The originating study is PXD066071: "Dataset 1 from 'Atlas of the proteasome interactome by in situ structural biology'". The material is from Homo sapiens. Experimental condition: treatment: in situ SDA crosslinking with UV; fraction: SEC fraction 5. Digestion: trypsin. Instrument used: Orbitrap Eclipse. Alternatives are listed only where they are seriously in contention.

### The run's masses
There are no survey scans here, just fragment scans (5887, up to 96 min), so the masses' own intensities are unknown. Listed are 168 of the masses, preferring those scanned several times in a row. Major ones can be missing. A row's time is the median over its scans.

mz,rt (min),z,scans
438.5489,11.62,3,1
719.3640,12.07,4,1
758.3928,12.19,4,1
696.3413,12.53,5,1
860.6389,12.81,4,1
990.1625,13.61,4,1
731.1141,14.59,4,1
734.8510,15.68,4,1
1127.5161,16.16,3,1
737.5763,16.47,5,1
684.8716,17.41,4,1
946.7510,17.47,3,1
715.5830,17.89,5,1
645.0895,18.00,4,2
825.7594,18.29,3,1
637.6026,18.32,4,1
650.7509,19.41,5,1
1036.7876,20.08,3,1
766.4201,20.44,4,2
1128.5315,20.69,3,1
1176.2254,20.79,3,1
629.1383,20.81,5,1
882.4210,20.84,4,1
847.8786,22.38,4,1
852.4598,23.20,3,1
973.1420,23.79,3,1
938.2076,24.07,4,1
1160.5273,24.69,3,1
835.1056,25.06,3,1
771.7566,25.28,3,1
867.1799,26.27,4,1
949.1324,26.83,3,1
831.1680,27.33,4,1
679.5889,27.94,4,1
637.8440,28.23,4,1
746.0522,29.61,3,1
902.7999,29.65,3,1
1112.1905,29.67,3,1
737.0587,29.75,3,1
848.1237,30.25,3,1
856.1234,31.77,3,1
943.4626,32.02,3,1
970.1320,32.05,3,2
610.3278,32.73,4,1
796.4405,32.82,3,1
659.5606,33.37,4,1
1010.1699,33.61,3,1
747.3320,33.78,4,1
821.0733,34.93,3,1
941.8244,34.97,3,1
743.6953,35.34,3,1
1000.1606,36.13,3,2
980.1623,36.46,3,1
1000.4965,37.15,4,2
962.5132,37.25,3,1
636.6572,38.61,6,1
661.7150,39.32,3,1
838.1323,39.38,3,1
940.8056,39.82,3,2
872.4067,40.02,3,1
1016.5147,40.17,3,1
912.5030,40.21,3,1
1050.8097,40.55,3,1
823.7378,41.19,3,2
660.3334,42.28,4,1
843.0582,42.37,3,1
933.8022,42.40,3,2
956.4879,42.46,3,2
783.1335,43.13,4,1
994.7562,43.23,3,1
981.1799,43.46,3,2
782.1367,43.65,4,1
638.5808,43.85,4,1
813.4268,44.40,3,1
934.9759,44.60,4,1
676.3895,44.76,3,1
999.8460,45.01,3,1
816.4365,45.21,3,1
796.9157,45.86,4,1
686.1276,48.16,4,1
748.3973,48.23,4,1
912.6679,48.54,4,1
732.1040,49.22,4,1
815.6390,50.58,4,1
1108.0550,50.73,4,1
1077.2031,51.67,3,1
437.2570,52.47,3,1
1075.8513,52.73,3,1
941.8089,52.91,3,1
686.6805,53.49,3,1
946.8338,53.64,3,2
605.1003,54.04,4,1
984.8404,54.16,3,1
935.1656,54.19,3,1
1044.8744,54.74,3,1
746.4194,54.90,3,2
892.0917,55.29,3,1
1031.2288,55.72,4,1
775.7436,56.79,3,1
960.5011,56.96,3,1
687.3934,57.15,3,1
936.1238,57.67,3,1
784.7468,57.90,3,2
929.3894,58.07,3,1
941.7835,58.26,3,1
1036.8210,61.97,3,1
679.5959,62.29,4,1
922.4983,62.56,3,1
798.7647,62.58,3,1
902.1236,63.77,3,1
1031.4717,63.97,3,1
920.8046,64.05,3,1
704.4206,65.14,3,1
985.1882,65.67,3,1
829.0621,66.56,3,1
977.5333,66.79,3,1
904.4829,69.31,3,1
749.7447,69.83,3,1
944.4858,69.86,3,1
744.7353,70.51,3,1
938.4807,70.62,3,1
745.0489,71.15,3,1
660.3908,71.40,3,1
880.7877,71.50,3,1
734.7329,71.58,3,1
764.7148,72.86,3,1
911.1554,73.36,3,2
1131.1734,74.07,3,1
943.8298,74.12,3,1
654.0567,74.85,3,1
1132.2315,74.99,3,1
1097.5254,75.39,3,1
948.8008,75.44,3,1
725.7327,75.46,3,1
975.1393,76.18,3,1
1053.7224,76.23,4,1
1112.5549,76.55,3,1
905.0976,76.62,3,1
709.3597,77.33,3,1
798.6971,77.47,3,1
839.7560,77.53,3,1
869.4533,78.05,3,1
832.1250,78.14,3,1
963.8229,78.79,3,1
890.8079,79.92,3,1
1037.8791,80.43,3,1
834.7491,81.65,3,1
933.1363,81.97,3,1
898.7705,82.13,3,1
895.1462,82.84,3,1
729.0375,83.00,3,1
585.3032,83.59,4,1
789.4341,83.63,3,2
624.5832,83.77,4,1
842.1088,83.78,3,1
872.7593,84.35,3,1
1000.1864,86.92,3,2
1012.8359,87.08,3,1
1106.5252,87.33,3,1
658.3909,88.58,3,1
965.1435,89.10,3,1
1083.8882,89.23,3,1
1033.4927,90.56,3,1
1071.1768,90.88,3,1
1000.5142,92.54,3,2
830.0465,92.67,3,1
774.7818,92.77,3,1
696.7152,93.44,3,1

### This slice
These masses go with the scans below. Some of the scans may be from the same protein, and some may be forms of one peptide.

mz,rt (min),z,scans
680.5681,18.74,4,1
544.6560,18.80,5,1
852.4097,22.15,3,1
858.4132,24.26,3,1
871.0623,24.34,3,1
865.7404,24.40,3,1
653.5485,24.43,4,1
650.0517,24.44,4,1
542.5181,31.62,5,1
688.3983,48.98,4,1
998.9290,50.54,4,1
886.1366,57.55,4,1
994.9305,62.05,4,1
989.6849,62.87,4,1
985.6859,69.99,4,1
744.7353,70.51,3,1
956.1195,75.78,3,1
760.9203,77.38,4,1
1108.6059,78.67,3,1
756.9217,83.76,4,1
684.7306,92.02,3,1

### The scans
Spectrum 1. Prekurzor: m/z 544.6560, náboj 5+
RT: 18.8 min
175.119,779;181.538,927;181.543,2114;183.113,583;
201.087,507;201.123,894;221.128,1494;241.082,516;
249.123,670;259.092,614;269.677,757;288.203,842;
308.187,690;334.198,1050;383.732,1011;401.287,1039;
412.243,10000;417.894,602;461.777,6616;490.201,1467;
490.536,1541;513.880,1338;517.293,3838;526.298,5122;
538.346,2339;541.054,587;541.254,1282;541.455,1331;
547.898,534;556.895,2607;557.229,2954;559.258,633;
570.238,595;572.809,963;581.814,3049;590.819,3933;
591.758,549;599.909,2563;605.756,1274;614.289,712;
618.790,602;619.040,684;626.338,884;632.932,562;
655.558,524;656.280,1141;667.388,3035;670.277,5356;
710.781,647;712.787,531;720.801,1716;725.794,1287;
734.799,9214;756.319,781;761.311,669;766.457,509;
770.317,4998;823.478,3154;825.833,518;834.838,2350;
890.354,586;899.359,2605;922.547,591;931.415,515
Peptide call: no peptide assigned

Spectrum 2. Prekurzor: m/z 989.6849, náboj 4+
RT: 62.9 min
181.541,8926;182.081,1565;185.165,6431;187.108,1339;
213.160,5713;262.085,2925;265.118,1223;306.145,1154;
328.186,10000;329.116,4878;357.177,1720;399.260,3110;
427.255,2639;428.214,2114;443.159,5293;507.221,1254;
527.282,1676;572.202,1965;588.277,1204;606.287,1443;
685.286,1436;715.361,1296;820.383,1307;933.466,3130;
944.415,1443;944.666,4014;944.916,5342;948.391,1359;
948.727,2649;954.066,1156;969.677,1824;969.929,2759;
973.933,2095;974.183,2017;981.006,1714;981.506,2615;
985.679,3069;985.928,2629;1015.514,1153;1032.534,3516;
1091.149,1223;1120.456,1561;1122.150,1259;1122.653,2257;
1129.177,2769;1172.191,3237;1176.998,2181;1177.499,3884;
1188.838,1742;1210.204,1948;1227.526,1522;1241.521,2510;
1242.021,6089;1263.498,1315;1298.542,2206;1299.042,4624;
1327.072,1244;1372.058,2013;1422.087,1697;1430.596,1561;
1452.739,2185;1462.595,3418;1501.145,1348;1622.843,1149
Peptide call: VLDVSNSFAVPFDEDDKDDSVWFLDHDYLENM[Oxidation]Y - probable
Identified fragments: 182.081 = y1 | 185.165 = a2 | 213.160 = b2 | 265.118 = y2-CH4SO | 306.145 = int SFA | 328.186 = b3 | 329.116 = y2 | 357.177 = int LEN | 399.260 = a4 | 427.255 = b4 | 443.159 = y3 | 572.202 = y4 | 685.286 = y5 | 715.361 = b7 | 933.466 = b9 | 1015.514 = b10-NH3 | 1032.534 = b10 | 1091.149 = b28+++ | 1430.596 = y23-CH4SO++ | 1462.595 = y23++

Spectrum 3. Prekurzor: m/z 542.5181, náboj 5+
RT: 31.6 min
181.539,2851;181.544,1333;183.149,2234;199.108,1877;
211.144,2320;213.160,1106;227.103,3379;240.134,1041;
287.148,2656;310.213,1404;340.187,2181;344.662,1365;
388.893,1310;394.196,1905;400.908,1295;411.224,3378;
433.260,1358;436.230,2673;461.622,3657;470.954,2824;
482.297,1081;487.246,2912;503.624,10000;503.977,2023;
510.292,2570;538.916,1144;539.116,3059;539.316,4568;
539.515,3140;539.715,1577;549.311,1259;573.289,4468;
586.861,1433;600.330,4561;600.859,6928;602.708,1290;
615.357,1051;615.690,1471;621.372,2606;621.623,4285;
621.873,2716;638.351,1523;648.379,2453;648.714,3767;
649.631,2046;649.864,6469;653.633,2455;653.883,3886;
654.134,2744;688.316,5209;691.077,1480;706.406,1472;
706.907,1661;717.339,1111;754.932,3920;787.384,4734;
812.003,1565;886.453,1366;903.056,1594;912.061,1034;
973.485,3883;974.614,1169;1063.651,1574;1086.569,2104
Peptide call: PELAVQKVVVHPLVLLSVVDHFNR - confident
Identified fragments: 183.149 = int PL-CO | 199.108 = a2 | 211.144 = int PL | 213.160 = int LV | 227.103 = b2 | 287.148 = y4++ | 310.213 = int PLV | 340.187 = b3 | 344.662 = y5++ | 394.196 = y6++ | 400.908 = b11+++ | 411.224 = b4 | 433.260 = b8++ | 436.230 = y3 | 470.954 = b13+++ | 482.297 = a5 | 487.246 = y8++ | 503.624 = y13+++ | 503.977 = b14+++ | 510.292 = b5 | 538.916 = precursor-H2O^5 | 539.116 = precursor-NH3^5 | 539.316 = precursor-NH3^5 13C | 539.515 = precursor-NH3^5 13C2 | 539.715 = precursor-NH3^5 13C3 | 549.311 = y14+++ | 573.289 = y4 | 600.330 = y10++ | 600.859 = b11++ | 615.357 = y16+++ | 615.690 = y16+++ 13C | 638.351 = b6 | 648.379 = y17+++ | 648.714 = y17+++ 13C | 649.864 = y11++ | 688.316 = y5 | 691.077 = y18+++ | 706.406 = y12++ | 706.907 = y12++ 13C | 754.932 = y13++ | 787.384 = y6 | 812.003 = b15++ | 886.453 = y7 | 903.056 = b17-H2O++ | 912.061 = b17++ | 973.485 = y8 | 1063.651 = b10 | 1086.569 = y9

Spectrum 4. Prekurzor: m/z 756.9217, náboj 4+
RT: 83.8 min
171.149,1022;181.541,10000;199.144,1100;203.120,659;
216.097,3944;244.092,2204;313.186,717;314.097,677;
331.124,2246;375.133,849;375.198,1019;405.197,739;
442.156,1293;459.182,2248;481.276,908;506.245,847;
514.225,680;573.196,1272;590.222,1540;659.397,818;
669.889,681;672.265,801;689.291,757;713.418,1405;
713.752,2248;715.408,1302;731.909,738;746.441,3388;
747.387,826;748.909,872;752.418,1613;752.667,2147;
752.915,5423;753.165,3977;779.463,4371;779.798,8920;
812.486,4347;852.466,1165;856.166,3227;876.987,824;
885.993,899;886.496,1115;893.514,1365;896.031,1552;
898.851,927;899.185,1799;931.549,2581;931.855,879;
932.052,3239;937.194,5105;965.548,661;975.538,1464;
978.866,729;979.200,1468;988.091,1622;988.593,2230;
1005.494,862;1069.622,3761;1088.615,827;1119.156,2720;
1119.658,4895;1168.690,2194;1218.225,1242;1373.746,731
Peptide call: TNDQMVVVYLASLIRSVVALHNLINNK - confident
Identified fragments: 171.149 = int VV-CO | 199.144 = int VV | 216.097 = b2 | 244.092 = int DQ | 314.097 = b3-NH3 | 331.124 = b3 | 375.133 = int DQM | 375.198 = y3 | 442.156 = b4-NH3 | 459.182 = b4 | 573.196 = b5-NH3 | 590.222 = b5 | 672.265 = b6-NH3 | 689.291 = b6 | 713.418 = y19+++ | 713.752 = y19+++ 13C | 715.408 = y6 | 746.441 = y20+++ | 752.418 = precursor-H2O++++ | 752.667 = precursor-NH3++++ | 752.915 = precursor-NH3++++ 13C | 753.165 = precursor-NH3++++ 13C2 | 779.463 = y21+++ | 779.798 = y21+++ 13C | 812.486 = y22+++ | 852.466 = y7 | 856.166 = y23+++ | 896.031 = y16++ | 898.851 = y24+++ | 899.185 = y24+++ 13C | 931.549 = y17++ | 932.052 = y17++ 13C | 937.194 = y25+++ | 965.548 = y8 | 988.091 = y18++ | 988.593 = y18++ 13C | 1069.622 = y19++ | 1119.156 = y20++ | 1119.658 = y20++ 13C | 1168.690 = y21++ | 1218.225 = y22++ | 1373.746 = b25-H2O++

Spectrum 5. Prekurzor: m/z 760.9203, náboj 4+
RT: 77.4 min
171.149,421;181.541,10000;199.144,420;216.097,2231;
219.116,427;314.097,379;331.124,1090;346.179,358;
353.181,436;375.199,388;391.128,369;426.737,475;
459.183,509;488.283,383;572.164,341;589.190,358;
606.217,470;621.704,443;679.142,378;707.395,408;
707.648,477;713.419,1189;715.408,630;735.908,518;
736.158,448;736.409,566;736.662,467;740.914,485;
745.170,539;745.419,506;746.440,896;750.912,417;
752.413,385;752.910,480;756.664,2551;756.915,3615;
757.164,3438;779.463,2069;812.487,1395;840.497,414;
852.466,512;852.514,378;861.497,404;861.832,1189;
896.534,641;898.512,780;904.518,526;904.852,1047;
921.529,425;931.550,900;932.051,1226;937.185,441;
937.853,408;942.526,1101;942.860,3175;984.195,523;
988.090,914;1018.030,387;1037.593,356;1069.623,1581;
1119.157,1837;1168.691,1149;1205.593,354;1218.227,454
Against scan 4, this peptide measures about 15.99 Da heavier. Shared peaks include that scan's y19++, y19+++, y20++, y20+++, y21++, y21+++, y22++ and y22+++. Moved by the same mass, divided by the ion's charge: scan 4's b5 to 606.217, y23+++ to 861.497, y25+++ to 942.526.
Peptide call: TNDQM[Oxidation]VVVYLASLIRSVVALHNLINNK - confident
Identified fragments: 216.097 = b2 | 314.097 = b3-NH3 | 331.124 = b3 | 346.179 = int M[Oxidation]VV | 375.199 = y3 | 391.128 = int DQM[Oxidation] | 426.737 = y7++ | 459.183 = b4 | 488.283 = y4 | 589.190 = b5-NH3 | 606.217 = b5 | 713.419 = y19+++ | 715.408 = y6 | 746.440 = y20+++ | 756.664 = precursor-NH3++++ | 756.915 = precursor-NH3++++ 13C | 757.164 = precursor-NH3++++ 13C2 | 779.463 = y21+++ | 812.487 = y22+++ | 852.466 = y7 | 852.514 = y15++ | 861.497 = y23+++ | 861.832 = y23+++ 13C | 931.550 = y17++ | 932.051 = y17++ 13C | 942.526 = y25+++ | 942.860 = y25+++ 13C | 988.090 = y18++ | 1069.623 = y19++ | 1119.157 = y20++ | 1168.691 = y21++ | 1218.227 = y22++

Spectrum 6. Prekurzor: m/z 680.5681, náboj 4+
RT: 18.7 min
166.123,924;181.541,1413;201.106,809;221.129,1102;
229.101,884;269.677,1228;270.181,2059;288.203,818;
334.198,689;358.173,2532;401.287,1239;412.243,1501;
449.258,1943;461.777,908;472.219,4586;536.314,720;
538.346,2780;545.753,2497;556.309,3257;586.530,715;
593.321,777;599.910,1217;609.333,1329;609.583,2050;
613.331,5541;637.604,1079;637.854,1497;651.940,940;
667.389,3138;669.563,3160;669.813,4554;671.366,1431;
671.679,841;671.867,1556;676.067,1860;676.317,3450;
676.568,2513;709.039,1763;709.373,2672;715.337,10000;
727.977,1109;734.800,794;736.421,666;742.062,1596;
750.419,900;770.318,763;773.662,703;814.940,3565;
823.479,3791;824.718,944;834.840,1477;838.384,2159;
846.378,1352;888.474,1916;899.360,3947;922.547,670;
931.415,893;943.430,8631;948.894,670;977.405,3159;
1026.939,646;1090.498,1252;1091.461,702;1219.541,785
Peptide call: TFEHVTSEIGAEEAEEVGVEHLLR plus a calcium ion in place of two protons (+37.947 Da), site not determined - probable
Identified fragments: 221.129 = a2 | 269.677 = y4++ | 288.203 = y2 | 334.198 = y5++ | 358.173 = b6++ | 401.287 = y3 | 412.243 = y7++ | 461.777 = y8++ | 538.346 = y4 | 667.389 = y5 | 676.067 = precursor-H2O++++ | 676.317 = precursor-NH3++++ | 676.568 = precursor-NH3++++ 13C | 715.337 = b6 | 734.800 = b13++ | 770.318 = b14++ | 773.662 = b21+++ | 823.479 = y7 | 834.840 = b15++ | 838.384 = y15++ | 899.360 = b16++ | 922.547 = y8 | 931.415 = b8 | 948.894 = b17++ | 977.405 = b18++ | 1026.939 = b19++ | 1091.461 = b20++

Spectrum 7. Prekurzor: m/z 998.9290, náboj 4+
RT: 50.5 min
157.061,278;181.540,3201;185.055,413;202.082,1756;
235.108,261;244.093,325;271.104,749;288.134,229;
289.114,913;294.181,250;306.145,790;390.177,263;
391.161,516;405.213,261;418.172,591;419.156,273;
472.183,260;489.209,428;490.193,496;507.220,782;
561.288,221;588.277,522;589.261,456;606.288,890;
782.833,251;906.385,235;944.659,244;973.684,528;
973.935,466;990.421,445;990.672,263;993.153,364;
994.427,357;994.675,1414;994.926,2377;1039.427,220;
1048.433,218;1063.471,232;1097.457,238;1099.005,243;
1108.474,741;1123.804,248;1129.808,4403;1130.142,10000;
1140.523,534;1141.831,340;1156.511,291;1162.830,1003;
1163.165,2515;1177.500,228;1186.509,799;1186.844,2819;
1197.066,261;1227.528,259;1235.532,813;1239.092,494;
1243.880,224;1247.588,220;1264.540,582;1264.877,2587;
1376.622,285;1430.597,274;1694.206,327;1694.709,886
Peptide call: SNSFAVPFDEDDKDDSVWFLDHDYLENM[Oxidation]YGMFK - possible; or SNSFAVPFDEDDKDDSVWFLDHDYLENMYGM[Oxidation]FK - possible
These differ only in where the modification sits.
Identified fragments for the first candidate: 185.055 = b2-NH3 | 202.082 = b2 | 271.104 = b3-H2O | 288.134 = int SFA-H2O | 289.114 = b3 | 294.181 = y2 | 306.145 = int SFA | 405.213 = int SFAV | 418.172 = b4-H2O | 419.156 = b4-NH3 | 489.209 = b5-H2O | 490.193 = b5-NH3 | 507.220 = b5 | 588.277 = b6-H2O | 589.261 = b6-NH3 | 606.288 = b6 | 906.385 = y7 | 994.427 = precursor-H2O++++ | 994.675 = precursor-NH3++++ | 994.926 = precursor-NH3++++ 13C | 1048.433 = y25+++ | 1097.457 = y26+++ | 1129.808 = y27+++ | 1130.142 = y27+++ 13C | 1162.830 = y28+++ | 1163.165 = y28+++ 13C | 1186.509 = y29+++ | 1186.844 = y29+++ 13C | 1235.532 = y30+++ | 1264.540 = y31+++ | 1694.206 = y27++ | 1694.709 = y27++ 13C

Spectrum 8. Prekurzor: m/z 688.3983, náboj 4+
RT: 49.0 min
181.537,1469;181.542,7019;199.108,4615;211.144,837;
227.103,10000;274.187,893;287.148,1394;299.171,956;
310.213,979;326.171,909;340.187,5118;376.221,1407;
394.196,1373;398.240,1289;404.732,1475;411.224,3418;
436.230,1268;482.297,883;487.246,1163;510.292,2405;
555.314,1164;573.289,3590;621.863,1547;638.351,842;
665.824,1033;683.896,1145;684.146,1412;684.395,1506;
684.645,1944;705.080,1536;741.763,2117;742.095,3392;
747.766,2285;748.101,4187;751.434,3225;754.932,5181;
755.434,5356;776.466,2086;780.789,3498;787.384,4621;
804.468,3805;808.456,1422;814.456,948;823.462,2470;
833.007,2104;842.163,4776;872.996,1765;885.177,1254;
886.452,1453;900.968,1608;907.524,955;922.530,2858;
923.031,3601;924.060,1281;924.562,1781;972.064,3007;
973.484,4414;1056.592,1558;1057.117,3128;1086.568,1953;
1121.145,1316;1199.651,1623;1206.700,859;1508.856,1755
Relative to scan 3, this peptide measures about 42.01 Da heavier. Shared peaks include that scan's y4++, y6, y6++, y7, y8, y8++, y9 and y13++. Moved by the same mass, divided by the ion's charge: scan 3's b11++ to 621.863, b15++ to 833.007, y18+++ to 705.080.
Peptide call: PELAVQK[Acetyl]VVVHPLVLLSVVDHFNR - confident
Identified fragments: 199.108 = a2 | 211.144 = int PL | 227.103 = b2 | 287.148 = y4++ | 299.171 = int QK[Acetyl] | 310.213 = int PLV | 340.187 = b3 | 394.196 = y6++ | 398.240 = int VQK[Acetyl] | 404.732 = b7++ | 411.224 = b4 | 436.230 = y3 | 482.297 = a5 | 487.246 = y8++ | 510.292 = b5 | 573.289 = y4 | 621.863 = b11++ | 638.351 = b6 | 683.896 = precursor-H2O++++ | 684.146 = precursor-NH3++++ | 684.395 = precursor-NH3++++ 13C | 684.645 = precursor-NH3++++ 13C2 | 705.080 = y18+++ | 747.766 = y19+++ | 748.101 = y19+++ 13C | 754.932 = y13++ | 755.434 = y13++ 13C | 776.466 = b14++ | 780.789 = y20+++ | 787.384 = y6 | 804.468 = y21+++ | 808.456 = b7 | 814.456 = y14-H2O++ | 823.462 = y14++ | 833.007 = b15++ | 842.163 = y22+++ | 872.996 = y15++ | 885.177 = y23+++ | 886.452 = y7 | 907.524 = b8 | 922.530 = y16++ | 923.031 = y16++ 13C | 924.060 = b17-H2O++ | 924.562 = b17-H2O++ 13C | 972.064 = y17++ | 973.484 = y8 | 1057.117 = y18++ | 1086.568 = y9 | 1121.145 = y19++ | 1199.651 = y10 | 1508.856 = y13

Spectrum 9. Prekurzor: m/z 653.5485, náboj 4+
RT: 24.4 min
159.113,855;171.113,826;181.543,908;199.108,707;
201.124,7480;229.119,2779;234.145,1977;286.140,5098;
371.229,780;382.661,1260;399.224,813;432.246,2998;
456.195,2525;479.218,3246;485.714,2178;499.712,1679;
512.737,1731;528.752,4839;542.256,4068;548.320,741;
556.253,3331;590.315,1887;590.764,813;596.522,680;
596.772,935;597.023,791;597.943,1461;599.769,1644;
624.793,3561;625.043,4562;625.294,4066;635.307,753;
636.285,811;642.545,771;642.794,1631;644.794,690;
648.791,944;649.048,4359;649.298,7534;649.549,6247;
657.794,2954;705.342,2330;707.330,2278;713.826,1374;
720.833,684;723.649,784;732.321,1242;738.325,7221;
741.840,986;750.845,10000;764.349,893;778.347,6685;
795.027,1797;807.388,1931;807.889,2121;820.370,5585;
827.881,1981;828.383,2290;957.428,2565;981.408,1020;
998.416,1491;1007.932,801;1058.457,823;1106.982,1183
Peptide call: DLGLPTEAYISVEEVHDDGTPTSK, carrying a calcium ion in place of two protons (+37.947 Da) at an undetermined site - probable
Identified fragments: 171.113 = int LG | 199.108 = int PT | 201.124 = a2 | 229.119 = b2 | 234.145 = y2 | 286.140 = b3 | 371.229 = a4 | 399.224 = b4 | 432.246 = y4 | 479.218 = y9++ | 528.752 = y10++ | 590.315 = y6 | 596.522 = y22++++ | 596.772 = y22++++ 13C | 597.023 = y22++++ 13C2 | 624.793 = y23++++ | 625.043 = y23++++ 13C | 625.294 = y23++++ 13C2 | 648.791 = y12-H2O++ | 649.048 = precursor-H2O++++ | 649.298 = precursor-NH3++++ | 649.549 = precursor-NH3++++ 13C | 657.794 = y12++ | 705.342 = y7 | 707.330 = y13++ | 738.325 = y20+++ | 741.840 = y14-H2O++ | 750.845 = y14++ | 795.027 = y22+++ | 807.388 = y15++ | 807.889 = y15++ 13C | 820.370 = y8 | 957.428 = y9 | 998.416 = b9 | 1007.932 = y18++ | 1058.457 = y19++ | 1106.982 = y20++

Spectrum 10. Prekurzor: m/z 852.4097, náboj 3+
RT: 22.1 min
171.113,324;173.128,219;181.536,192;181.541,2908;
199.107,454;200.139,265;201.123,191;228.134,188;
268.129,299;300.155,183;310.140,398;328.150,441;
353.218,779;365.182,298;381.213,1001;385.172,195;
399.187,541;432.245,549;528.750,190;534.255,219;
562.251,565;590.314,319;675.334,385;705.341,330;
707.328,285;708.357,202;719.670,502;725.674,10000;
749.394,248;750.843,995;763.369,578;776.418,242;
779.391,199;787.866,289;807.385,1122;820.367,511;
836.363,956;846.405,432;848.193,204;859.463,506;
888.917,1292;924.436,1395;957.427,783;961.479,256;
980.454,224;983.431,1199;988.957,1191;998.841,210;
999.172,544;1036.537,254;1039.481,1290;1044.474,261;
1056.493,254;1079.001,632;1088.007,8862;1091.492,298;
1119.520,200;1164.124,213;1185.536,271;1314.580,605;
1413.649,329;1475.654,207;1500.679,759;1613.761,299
Compared with scan 9, the neutral mass is about 55.96 Da lighter. Recurring here: scan 9's y6, y7, y8, y9, y10++, y13++, y14++ and y15++.
Peptide call: D[Dehydrated]LGLPTEAYISVEEVHDDGTPTSK - probable
Identified fragments: 171.113 = int LG | 173.128 = int IS-CO | 199.107 = int PT | 201.123 = int IS | 268.129 = b3 | 300.155 = int TPT | 310.140 = int PTE-H2O | 328.150 = int PTE | 353.218 = a4 | 381.213 = b4 | 399.187 = int PTEA | 432.245 = y4 | 528.750 = y10++ | 562.251 = int PTEAY | 590.314 = y6 | 675.334 = int PTEAYI | 705.341 = y7 | 707.328 = y13++ | 708.357 = b7 | 750.843 = y14++ | 763.369 = y21+++ | 779.391 = b8 | 807.385 = y15++ | 820.367 = y8 | 846.405 = precursor-H2O+++ | 888.917 = y16++ | 924.436 = y17++ | 957.427 = y9 | 988.957 = y18++ | 1039.481 = y19++ | 1056.493 = y10 | 1079.001 = y20-H2O++ | 1088.007 = y20++ | 1185.536 = y11 | 1314.580 = y12 | 1413.649 = y13 | 1500.679 = y14 | 1613.761 = y15

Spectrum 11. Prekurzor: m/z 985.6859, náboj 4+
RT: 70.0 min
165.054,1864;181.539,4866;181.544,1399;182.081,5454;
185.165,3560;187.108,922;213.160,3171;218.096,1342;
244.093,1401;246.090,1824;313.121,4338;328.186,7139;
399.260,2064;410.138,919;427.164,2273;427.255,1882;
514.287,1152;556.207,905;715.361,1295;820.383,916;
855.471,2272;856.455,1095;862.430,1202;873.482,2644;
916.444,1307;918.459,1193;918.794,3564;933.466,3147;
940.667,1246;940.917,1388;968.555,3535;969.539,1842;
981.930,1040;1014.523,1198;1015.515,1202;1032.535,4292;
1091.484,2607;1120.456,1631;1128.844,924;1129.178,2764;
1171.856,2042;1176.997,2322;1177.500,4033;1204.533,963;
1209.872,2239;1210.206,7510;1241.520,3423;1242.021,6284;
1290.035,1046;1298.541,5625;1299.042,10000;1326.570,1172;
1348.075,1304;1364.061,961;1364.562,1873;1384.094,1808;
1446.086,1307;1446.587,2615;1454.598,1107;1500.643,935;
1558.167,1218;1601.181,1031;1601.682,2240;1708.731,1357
Compared with scan 2, the neutral mass is about 16.00 Da lighter. Recurring here: that scan's b2, b3, b4, b7, b9, b10 and y1. Moved by the same mass, divided by the ion's charge: scan 2's y2 to 313.121, y3 to 427.164, y4 to 556.207, y23++ to 1454.598.
Peptide call: VLDVSNSFAVPFDEDDKDDSVWFLDHDYLENMY - probable
Identified fragments: 182.081 = y1 | 185.165 = a2 | 213.160 = b2 | 313.121 = y2 | 328.186 = b3 | 399.260 = a4 | 410.138 = y3-NH3 | 427.164 = y3 | 427.255 = b4 | 514.287 = b5 | 556.207 = y4 | 715.361 = b7 | 862.430 = b8 | 916.444 = b9-NH3 | 933.466 = b9 | 1014.523 = b10-H2O | 1015.515 = b10-NH3 | 1032.535 = b10 | 1128.844 = b29+++ | 1129.178 = b29+++ 13C | 1171.856 = b30+++ | 1209.872 = b31+++ | 1210.206 = b31+++ 13C | 1446.086 = y23-NH3++ | 1446.587 = y23-NH3++ 13C | 1454.598 = y23++

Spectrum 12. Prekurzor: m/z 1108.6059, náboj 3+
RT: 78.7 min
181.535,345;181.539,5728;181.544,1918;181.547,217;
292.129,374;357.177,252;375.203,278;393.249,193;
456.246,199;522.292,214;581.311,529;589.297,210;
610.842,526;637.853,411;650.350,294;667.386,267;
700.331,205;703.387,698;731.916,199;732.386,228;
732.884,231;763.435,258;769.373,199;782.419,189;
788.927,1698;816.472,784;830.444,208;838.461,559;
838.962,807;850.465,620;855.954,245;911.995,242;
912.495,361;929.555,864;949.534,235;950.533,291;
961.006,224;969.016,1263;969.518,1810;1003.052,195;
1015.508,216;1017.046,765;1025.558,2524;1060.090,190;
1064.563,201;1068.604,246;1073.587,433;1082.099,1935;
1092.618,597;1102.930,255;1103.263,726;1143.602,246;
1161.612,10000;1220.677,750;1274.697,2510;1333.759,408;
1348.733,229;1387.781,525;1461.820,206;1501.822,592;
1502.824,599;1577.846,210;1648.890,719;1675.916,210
Peptide call: LPINHQIIYQLQDVFNLLPDVSLQEFVK - confident
Identified fragments: 292.129 = int YQ | 357.177 = int LQD | 375.203 = int FNL | 393.249 = y3 | 456.246 = int LQDV | 522.292 = y4 | 581.311 = y10++ | 610.842 = b10++ | 637.853 = y11++ | 650.350 = y5 | 667.386 = b11++ | 703.387 = b6 | 763.435 = y6 | 788.927 = b13++ | 816.472 = b7 | 838.461 = b14++ | 838.962 = b14++ 13C | 850.465 = y7 | 911.995 = b15++ | 912.495 = b15++ 13C | 929.555 = b8 | 949.534 = y8 | 969.016 = b16++ | 969.518 = b16++ 13C | 1017.046 = b17-NH3++ | 1025.558 = b17++ | 1064.563 = y9 | 1073.587 = b18-NH3++ | 1082.099 = b18++ | 1092.618 = b9 | 1102.930 = precursor-NH3+++ | 1103.263 = precursor-NH3+++ 13C | 1143.602 = y10-H2O | 1161.612 = y10 | 1220.677 = b10 | 1274.697 = y11 | 1333.759 = b11 | 1387.781 = y12 | 1461.820 = b12 | 1501.822 = y13 | 1502.824 = y13 13C | 1648.890 = y14 | 1675.916 = b14

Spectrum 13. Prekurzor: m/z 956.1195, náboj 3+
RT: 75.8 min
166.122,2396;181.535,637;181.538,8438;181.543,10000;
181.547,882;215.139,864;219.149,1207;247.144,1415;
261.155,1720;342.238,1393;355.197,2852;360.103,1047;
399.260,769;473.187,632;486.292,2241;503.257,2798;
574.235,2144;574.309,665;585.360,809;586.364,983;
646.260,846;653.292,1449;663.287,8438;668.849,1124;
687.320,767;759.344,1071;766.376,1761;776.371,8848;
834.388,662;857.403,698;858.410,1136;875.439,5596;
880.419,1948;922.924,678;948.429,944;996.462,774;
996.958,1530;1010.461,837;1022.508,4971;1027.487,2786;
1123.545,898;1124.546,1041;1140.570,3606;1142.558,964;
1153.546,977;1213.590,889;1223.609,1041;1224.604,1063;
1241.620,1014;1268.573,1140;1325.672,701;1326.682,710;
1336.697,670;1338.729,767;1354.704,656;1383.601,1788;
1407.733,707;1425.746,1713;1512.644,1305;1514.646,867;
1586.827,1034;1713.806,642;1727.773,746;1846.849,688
Peptide call: VFDQYLNFITLEDDMFVLC[Carbamidomethyl]NQNK - confident
Identified fragments: 215.139 = int IT | 219.149 = a2 | 247.144 = b2 | 261.155 = y2 | 360.103 = int EDD | 473.187 = int LEDD | 503.257 = y4 | 646.260 = y5-NH3 | 653.292 = b5 | 663.287 = y5 | 759.344 = y6-NH3 | 766.376 = b6 | 776.371 = y6 | 858.410 = y7-NH3 | 875.439 = y7 | 880.419 = b7 | 1010.461 = b8-NH3 | 1022.508 = y8 | 1027.487 = b8 | 1123.545 = b9-NH3 | 1124.546 = b9-NH3 13C | 1140.570 = b9 | 1153.546 = y9 | 1223.609 = b10-H2O | 1224.604 = b10-H2O 13C | 1241.620 = b10 | 1268.573 = y10 | 1336.697 = b11-H2O | 1354.704 = b11 | 1383.601 = y11 | 1512.644 = y12 | 1713.806 = b14

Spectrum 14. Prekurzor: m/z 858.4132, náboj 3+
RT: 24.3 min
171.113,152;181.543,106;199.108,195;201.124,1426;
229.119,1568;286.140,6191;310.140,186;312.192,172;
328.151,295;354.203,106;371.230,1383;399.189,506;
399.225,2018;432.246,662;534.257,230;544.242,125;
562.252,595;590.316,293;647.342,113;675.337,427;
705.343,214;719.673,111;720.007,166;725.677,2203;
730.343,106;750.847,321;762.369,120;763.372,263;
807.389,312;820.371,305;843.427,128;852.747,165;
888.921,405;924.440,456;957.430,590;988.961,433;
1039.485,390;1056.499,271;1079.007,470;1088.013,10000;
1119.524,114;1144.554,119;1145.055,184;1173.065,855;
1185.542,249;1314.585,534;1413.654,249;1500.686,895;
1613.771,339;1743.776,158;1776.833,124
Compared with scan 10, this peptide measures about 18.01 Da heavier. The peaks in common include scan 10's y15, y15++, y16++, y17++, y18++, y19++, y20++ and y21+++. Moved by the same mass: scan 10's b3 to 286.140, b4 to 399.225.
Peptide call: DLGLPTEAYISVEEVHDDGTPTSK - confident
Identified fragments: 171.113 = int LG | 199.108 = int PT | 201.124 = a2 | 229.119 = b2 | 286.140 = b3 | 310.140 = int PTE-H2O | 312.192 = int LPT | 328.151 = int PTE | 371.230 = a4 | 399.189 = int PTEA | 399.225 = b4 | 432.246 = y4 | 562.252 = int PTEAY | 590.316 = y6 | 675.337 = int PTEAYI | 705.343 = y7 | 750.847 = y14++ | 763.372 = y21+++ | 807.389 = y15++ | 820.371 = y8 | 852.747 = precursor-NH3+++ | 888.921 = y16++ | 924.440 = y17++ | 957.430 = y9 | 988.961 = y18++ | 1039.485 = y19++ | 1056.499 = y10 | 1079.007 = y20-H2O++ | 1088.013 = y20++ | 1144.554 = y21++ | 1145.055 = y21++ 13C | 1173.065 = y22++ | 1185.542 = y11 | 1314.585 = y12 | 1413.654 = y13 | 1500.686 = y14 | 1613.771 = y15 | 1776.833 = y16

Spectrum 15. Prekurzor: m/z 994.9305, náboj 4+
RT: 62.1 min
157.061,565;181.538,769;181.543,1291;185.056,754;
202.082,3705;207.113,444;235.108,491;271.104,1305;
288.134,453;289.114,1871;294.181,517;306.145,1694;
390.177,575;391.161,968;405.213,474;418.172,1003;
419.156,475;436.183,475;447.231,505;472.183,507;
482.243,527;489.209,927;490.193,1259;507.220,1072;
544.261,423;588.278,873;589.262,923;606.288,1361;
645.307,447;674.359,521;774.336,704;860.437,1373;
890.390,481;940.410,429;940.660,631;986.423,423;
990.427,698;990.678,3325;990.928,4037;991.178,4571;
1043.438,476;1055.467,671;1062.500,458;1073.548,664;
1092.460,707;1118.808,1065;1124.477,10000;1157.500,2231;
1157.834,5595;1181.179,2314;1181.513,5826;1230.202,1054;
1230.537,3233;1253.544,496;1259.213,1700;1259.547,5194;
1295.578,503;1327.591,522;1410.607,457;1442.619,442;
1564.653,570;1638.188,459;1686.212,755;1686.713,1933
Peptide call: SNSFAVPFDEDDKDDSVWFLDHDYLENMYGMFK - probable
Identified fragments: 185.056 = b2-NH3 | 202.082 = b2 | 207.113 = int SF-CO | 235.108 = int SF | 271.104 = b3-H2O | 288.134 = int SFA-H2O | 289.114 = b3 | 294.181 = y2 | 306.145 = int SFA | 405.213 = int SFAV | 418.172 = b4-H2O | 419.156 = b4-NH3 | 436.183 = b4 | 482.243 = y4 | 489.209 = b5-H2O | 490.193 = b5-NH3 | 507.220 = b5 | 588.278 = b6-H2O | 589.262 = b6-NH3 | 606.288 = b6 | 645.307 = y5 | 774.336 = y12++ | 890.390 = y7 | 990.427 = precursor-H2O++++ | 990.678 = precursor-NH3++++ | 990.928 = precursor-NH3++++ 13C | 991.178 = precursor-NH3++++ 13C2 | 1092.460 = b19-H2O++ | 1124.477 = y27+++ | 1157.500 = y28+++ | 1157.834 = y28+++ 13C | 1181.179 = y29+++ | 1181.513 = y29+++ 13C | 1230.202 = y30+++ | 1230.537 = y30+++ 13C | 1259.213 = y31+++ | 1259.547 = y31+++ 13C | 1295.578 = y10 | 1410.607 = y11 | 1686.212 = y27++ | 1686.713 = y27++ 13C

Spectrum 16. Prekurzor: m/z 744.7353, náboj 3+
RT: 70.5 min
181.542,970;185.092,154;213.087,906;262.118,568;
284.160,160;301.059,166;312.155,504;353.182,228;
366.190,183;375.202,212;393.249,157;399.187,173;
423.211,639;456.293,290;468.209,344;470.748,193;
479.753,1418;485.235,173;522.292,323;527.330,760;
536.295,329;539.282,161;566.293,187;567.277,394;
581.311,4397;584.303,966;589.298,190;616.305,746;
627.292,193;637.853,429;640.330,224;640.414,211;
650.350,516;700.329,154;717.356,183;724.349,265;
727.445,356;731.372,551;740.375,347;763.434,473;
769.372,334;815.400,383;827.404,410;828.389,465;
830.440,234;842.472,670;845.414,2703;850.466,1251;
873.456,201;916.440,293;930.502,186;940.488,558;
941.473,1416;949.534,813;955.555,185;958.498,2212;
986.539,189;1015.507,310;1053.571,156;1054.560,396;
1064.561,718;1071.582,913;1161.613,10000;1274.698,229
Relative to scan 12, this peptide measures about 1091.61 Da lighter. Recurring here: that scan's y6, y7, y8, y9, y10, y10++, y11 and y11++. Moved by the same mass: scan 12's b14 to 584.303 (b5 here).
Peptide call: QLQDVFNLLPDVSLQEFVK - confident
Identified fragments: 185.092 = int PD-CO | 213.087 = int PD | 262.118 = int FN | 312.155 = int PDV | 353.182 = b3-NH3 | 375.202 = int FNL | 393.249 = y3 | 399.187 = int PDVS | 468.209 = b4-NH3 | 485.235 = b4 | 522.292 = y4 | 566.293 = b5-H2O | 567.277 = b5-NH3 | 581.311 = y10++ | 584.303 = b5 | 637.853 = y11++ | 640.330 = int PDVSLQ | 650.350 = y5 | 731.372 = b6 | 763.434 = y6 | 827.404 = b7-H2O | 828.389 = b7-NH3 | 845.414 = b7 | 850.466 = y7 | 930.502 = a8 | 940.488 = b8-H2O | 941.473 = b8-NH3 | 949.534 = y8 | 958.498 = b8 | 1053.571 = b9-H2O | 1054.560 = b9-NH3 | 1064.561 = y9 | 1071.582 = b9 | 1161.613 = y10 | 1274.698 = y11

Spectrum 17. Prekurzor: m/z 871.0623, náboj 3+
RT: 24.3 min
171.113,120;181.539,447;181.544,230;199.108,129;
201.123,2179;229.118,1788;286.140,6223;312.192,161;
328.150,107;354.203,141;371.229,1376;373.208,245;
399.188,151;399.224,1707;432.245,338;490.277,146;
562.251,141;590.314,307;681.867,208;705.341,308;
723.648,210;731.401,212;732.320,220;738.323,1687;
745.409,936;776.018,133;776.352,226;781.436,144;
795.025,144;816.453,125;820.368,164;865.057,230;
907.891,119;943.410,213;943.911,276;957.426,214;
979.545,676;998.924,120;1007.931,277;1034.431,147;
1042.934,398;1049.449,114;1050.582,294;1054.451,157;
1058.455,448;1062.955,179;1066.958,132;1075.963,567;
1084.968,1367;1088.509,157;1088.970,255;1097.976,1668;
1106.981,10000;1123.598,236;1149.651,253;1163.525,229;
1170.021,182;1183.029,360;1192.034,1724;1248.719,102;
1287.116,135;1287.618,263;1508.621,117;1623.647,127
The same neutral mass as scan 9, at another charge and at about the same time. A modification may sit on another residue here, which would move the fragments between the two sites. The peaks in common include that scan's y6, y7, y8, y9, y18++, y19++, y20++ and y22+++.
Peptide call: DLGLPTEAYISVEEVHDDGTPTSK with a calcium ion in place of two protons (+37.947 Da); the site is not settled - probable
Identified fragments: 171.113 = int LG | 199.108 = int PT | 201.123 = a2 | 229.118 = b2 | 286.140 = b3 | 312.192 = int LPT | 328.150 = int PTE | 371.229 = a4 | 399.188 = int PTEA | 399.224 = b4 | 432.245 = y4 | 562.251 = int PTEAY | 590.314 = y6 | 705.341 = y7 | 776.018 = y21+++ | 776.352 = y21+++ 13C | 795.025 = y22+++ | 820.368 = y8 | 865.057 = precursor-H2O+++ | 907.891 = y16++ | 943.410 = y17++ | 943.911 = y17++ 13C | 957.426 = y9 | 998.924 = y18-H2O++ | 1007.931 = y18++ | 1049.449 = y19-H2O++ | 1058.455 = y19++ | 1097.976 = y20-H2O++ | 1106.981 = y20++ | 1163.525 = y21++ | 1183.029 = y22-H2O++ | 1192.034 = y22++

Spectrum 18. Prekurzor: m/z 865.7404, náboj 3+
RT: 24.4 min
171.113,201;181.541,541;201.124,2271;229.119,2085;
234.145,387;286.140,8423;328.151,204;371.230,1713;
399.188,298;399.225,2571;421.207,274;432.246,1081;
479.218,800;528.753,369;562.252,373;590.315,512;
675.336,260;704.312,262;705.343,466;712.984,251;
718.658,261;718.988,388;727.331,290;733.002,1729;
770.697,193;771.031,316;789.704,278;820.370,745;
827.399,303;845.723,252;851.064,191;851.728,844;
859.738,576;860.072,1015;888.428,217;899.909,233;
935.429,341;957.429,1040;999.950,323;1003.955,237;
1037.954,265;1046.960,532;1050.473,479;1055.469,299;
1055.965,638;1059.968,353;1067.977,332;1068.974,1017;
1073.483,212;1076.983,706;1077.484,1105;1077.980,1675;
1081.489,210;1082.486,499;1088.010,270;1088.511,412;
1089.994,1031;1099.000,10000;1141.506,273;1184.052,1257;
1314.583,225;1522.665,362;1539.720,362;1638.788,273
Compared with scan 14, this peptide measures about 21.98 Da heavier. Recurring here: scan 14's b2, b3, b4, y4, y6, y7, y8 and y9. Shifted by that mass, divided by the ion's charge: scan 14's y14 to 1522.665, y16++ to 899.909, y17++ to 935.429, y18++ to 999.950, y19++ to 1050.473.
Peptide call: DLGLPTEAYISVEEVHDDGTPTSK and a sodium ion in place of a proton (+21.982 Da), position not fixed by the fragments - probable
Identified fragments: 171.113 = int LG | 201.124 = a2 | 229.119 = b2 | 234.145 = y2 | 286.140 = b3 | 328.151 = int PTE | 371.230 = a4 | 399.188 = int PTEA | 399.225 = b4 | 432.246 = y4 | 479.218 = y9++ | 528.753 = y10++ | 562.252 = int PTEAY | 590.315 = y6 | 675.336 = int PTEAYI | 705.343 = y7 | 770.697 = y21+++ | 771.031 = y21+++ 13C | 789.704 = y22+++ | 820.370 = y8 | 827.399 = y23+++ | 859.738 = precursor-H2O+++ | 860.072 = precursor-NH3+++ | 888.428 = b16++ | 899.909 = y16++ | 935.429 = y17++ | 957.429 = y9 | 999.950 = y18++ | 1050.473 = y19++ | 1073.483 = b20-H2O++ | 1082.486 = b20++ | 1089.994 = y20-H2O++ | 1099.000 = y20++ | 1184.052 = y22++ | 1522.665 = y14 | 1539.720 = b14 | 1638.788 = b15

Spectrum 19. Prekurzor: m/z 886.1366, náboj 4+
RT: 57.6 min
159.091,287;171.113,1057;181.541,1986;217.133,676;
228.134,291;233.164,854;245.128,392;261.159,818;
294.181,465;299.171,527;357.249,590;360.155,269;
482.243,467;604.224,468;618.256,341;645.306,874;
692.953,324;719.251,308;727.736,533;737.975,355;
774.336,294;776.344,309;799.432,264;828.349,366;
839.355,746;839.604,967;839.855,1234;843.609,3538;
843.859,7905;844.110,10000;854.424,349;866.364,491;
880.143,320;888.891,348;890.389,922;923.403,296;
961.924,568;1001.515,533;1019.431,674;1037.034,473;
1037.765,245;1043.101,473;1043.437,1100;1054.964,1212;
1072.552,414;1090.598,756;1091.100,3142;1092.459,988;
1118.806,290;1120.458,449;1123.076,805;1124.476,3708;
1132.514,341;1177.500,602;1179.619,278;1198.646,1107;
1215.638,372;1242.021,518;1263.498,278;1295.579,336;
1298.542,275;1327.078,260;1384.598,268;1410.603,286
Against scan 15, the neutral mass is about 435.18 Da lighter. The peaks in common include that scan's y2, y4, y5, y7, y10, y11 and y27+++. Moved by the same mass: that scan's b6 to 171.113 (b2 here).
Peptide call: AVPFDEDDKDDSVWFLDHDYLENMYGMFK - confident
Identified fragments: 159.091 = imm. W | 171.113 = b2 | 294.181 = y2 | 360.155 = int PFD | 482.243 = y4 | 604.224 = int PFDED | 645.306 = y5 | 719.251 = int PFDEDD | 774.336 = b7 | 776.344 = y6 | 843.609 = y27++++ | 843.859 = y27++++ 13C | 844.110 = y27++++ 13C2 | 890.389 = y7 | 923.403 = y22+++ | 961.924 = y15++ | 1019.431 = y8 | 1043.101 = y25+++ | 1043.437 = y25+++ 13C | 1054.964 = y16++ | 1124.476 = y27+++ | 1132.514 = y9 | 1295.579 = y10 | 1327.078 = y21++ | 1384.598 = y22++ | 1410.603 = y11

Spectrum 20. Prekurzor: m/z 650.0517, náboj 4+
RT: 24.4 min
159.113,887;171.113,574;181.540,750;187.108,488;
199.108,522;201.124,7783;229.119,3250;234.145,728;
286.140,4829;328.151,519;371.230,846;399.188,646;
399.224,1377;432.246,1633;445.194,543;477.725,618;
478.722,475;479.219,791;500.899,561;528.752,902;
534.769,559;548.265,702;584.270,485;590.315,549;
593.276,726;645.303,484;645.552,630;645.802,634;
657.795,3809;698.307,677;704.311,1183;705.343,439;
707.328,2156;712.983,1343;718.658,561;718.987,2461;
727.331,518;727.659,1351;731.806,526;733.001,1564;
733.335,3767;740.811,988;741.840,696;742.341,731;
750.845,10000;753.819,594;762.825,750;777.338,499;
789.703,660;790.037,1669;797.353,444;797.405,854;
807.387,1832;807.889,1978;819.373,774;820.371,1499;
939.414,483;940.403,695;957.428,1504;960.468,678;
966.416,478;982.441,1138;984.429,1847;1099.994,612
Compared with scan 14, this peptide measures about 23.96 Da heavier. The peaks in common include scan 14's b4, y4, y6, y7, y8, y9, y14++ and y15++. Shifted by that mass, divided by the ion's charge: scan 14's y20++ to 1099.994.
Peptide call: DLGLPTEAYISVEEVHDDGTPTSK plus an aluminium ion in place of three protons (+23.958 Da), site not determined - probable
Identified fragments: 159.113 = int SV-CO | 171.113 = int LG | 187.108 = int SV | 199.108 = int PT | 201.124 = a2 | 229.119 = b2 | 234.145 = y2 | 286.140 = b3 | 371.230 = a4 | 399.224 = b4 | 432.246 = y4 | 445.194 = int SVEE | 479.219 = y9++ | 500.899 = y14+++ | 528.752 = y10++ | 584.270 = y11-H2O++ | 590.315 = y6 | 593.276 = y11++ | 645.552 = precursor-H2O++++ | 645.802 = precursor-H2O++++ 13C | 657.795 = y12++ | 705.343 = y7 | 707.328 = y13++ | 741.840 = y14-H2O++ | 742.341 = y14-H2O++ 13C | 750.845 = y14++ | 807.387 = y15++ | 807.889 = y15++ 13C | 820.371 = y8 | 939.414 = y9-H2O | 940.403 = y9-NH3 | 957.428 = y9 | 966.416 = b9-H2O | 984.429 = b9 | 1099.994 = y20++

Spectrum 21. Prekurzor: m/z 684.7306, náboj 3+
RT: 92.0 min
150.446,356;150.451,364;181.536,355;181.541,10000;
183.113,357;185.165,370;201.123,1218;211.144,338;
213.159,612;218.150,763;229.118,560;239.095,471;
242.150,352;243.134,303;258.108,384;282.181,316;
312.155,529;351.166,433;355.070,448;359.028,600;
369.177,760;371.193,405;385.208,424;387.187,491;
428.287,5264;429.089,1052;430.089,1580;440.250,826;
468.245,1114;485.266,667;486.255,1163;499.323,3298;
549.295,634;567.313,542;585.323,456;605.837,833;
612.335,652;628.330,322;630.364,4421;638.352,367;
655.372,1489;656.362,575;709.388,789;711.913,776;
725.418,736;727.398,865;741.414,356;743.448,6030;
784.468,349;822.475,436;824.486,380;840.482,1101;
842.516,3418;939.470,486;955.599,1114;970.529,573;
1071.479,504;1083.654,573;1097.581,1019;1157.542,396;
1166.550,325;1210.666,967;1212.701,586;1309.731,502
Peptide call: EVTGVVAALEQLVLMAPLAK - confident
Identified fragments: 185.165 = int LV-CO | 201.123 = a2 | 211.144 = int PL | 213.159 = int LV | 218.150 = y2 | 229.118 = b2 | 242.150 = int QL | 243.134 = int LE | 258.108 = int EQ | 282.181 = int APL | 312.155 = b3-H2O | 369.177 = b4-H2O | 371.193 = int LEQ | 385.208 = int AALE | 387.187 = b4 | 428.287 = y4 | 468.245 = b5-H2O | 486.255 = b5 | 499.323 = y5 | 567.313 = b6-H2O | 585.323 = b6 | 630.364 = y6 | 638.352 = b7-H2O | 656.362 = b7 | 709.388 = b8-H2O | 727.398 = b8 | 743.448 = y7 | 822.475 = b9-H2O | 840.482 = b9 | 842.516 = y8 | 955.599 = y9 | 1083.654 = y10 | 1097.581 = b11 | 1210.666 = b12 | 1212.701 = y11 | 1309.731 = b13

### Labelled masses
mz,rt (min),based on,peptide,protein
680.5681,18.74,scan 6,TFEHVTSEIGAEEAEEVGVEHLLR + a calcium ion in place of two protons (+37.947 Da) (site open),PSMD7
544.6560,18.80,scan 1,no label,-
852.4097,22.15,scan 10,D[Dehydrated]LGLPTEAYISVEEVHDDGTPTSK,PSMD7
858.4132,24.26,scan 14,DLGLPTEAYISVEEVHDDGTPTSK,PSMD7
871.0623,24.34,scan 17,"DLGLPTEAYISVEEVHDDGTPTSK, carrying a calcium ion in place of two protons (+37.947 Da) at an undetermined site",PSMD7
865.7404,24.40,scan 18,"DLGLPTEAYISVEEVHDDGTPTSK, carrying a sodium ion in place of a proton (+21.982 Da) at an undetermined site",PSMD7
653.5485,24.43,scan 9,"DLGLPTEAYISVEEVHDDGTPTSK and a calcium ion in place of two protons (+37.947 Da), position not fixed by the fragments",PSMD7
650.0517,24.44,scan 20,"DLGLPTEAYISVEEVHDDGTPTSK plus an aluminium ion in place of three protons (+23.958 Da), site not determined",PSMD7
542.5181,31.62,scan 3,PELAVQKVVVHPLVLLSVVDHFNR,PSMD7
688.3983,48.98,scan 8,PELAVQK[Acetyl]VVVHPLVLLSVVDHFNR,PSMD7
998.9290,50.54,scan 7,SNSFAVPFDEDDKDDSVWFLDHDYLENM[Oxidation]YGMFK (site uncertain),PSMD7
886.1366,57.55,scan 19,AVPFDEDDKDDSVWFLDHDYLENMYGMFK,PSMD7
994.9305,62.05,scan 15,SNSFAVPFDEDDKDDSVWFLDHDYLENMYGMFK,PSMD7
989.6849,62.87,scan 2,VLDVSNSFAVPFDEDDKDDSVWFLDHDYLENM[Oxidation]Y,PSMD7
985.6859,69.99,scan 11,VLDVSNSFAVPFDEDDKDDSVWFLDHDYLENMY,PSMD7
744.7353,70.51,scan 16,QLQDVFNLLPDVSLQEFVK,PSMD7
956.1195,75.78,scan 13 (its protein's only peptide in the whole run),VFDQYLNFITLEDDMFVLC[Carbamidomethyl]NQNK,SCFD1 (rests on one peptide)
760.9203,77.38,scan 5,TNDQM[Oxidation]VVVYLASLIRSVVALHNLINNK,PSMD7
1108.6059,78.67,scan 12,LPINHQIIYQLQDVFNLLPDVSLQEFVK,PSMD7
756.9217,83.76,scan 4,TNDQMVVVYLASLIRSVVALHNLINNK,PSMD7
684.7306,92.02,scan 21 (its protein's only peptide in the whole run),EVTGVVAALEQLVLMAPLAK,RNF10 (rests on one peptide)

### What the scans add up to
- Scans 2, 3, 4, 5, 6, 7, 8, 9, 10, 11, 12, 14, 15, 16, 17, 18, 19 and 20: 9 peptides of 26S proteasome non-ATPase regulatory subunit 7 (PSMD7, P51665). These scans cover residues 2-25, 47-83, 130-177, 220-247 and 253-279 of its 324 residues.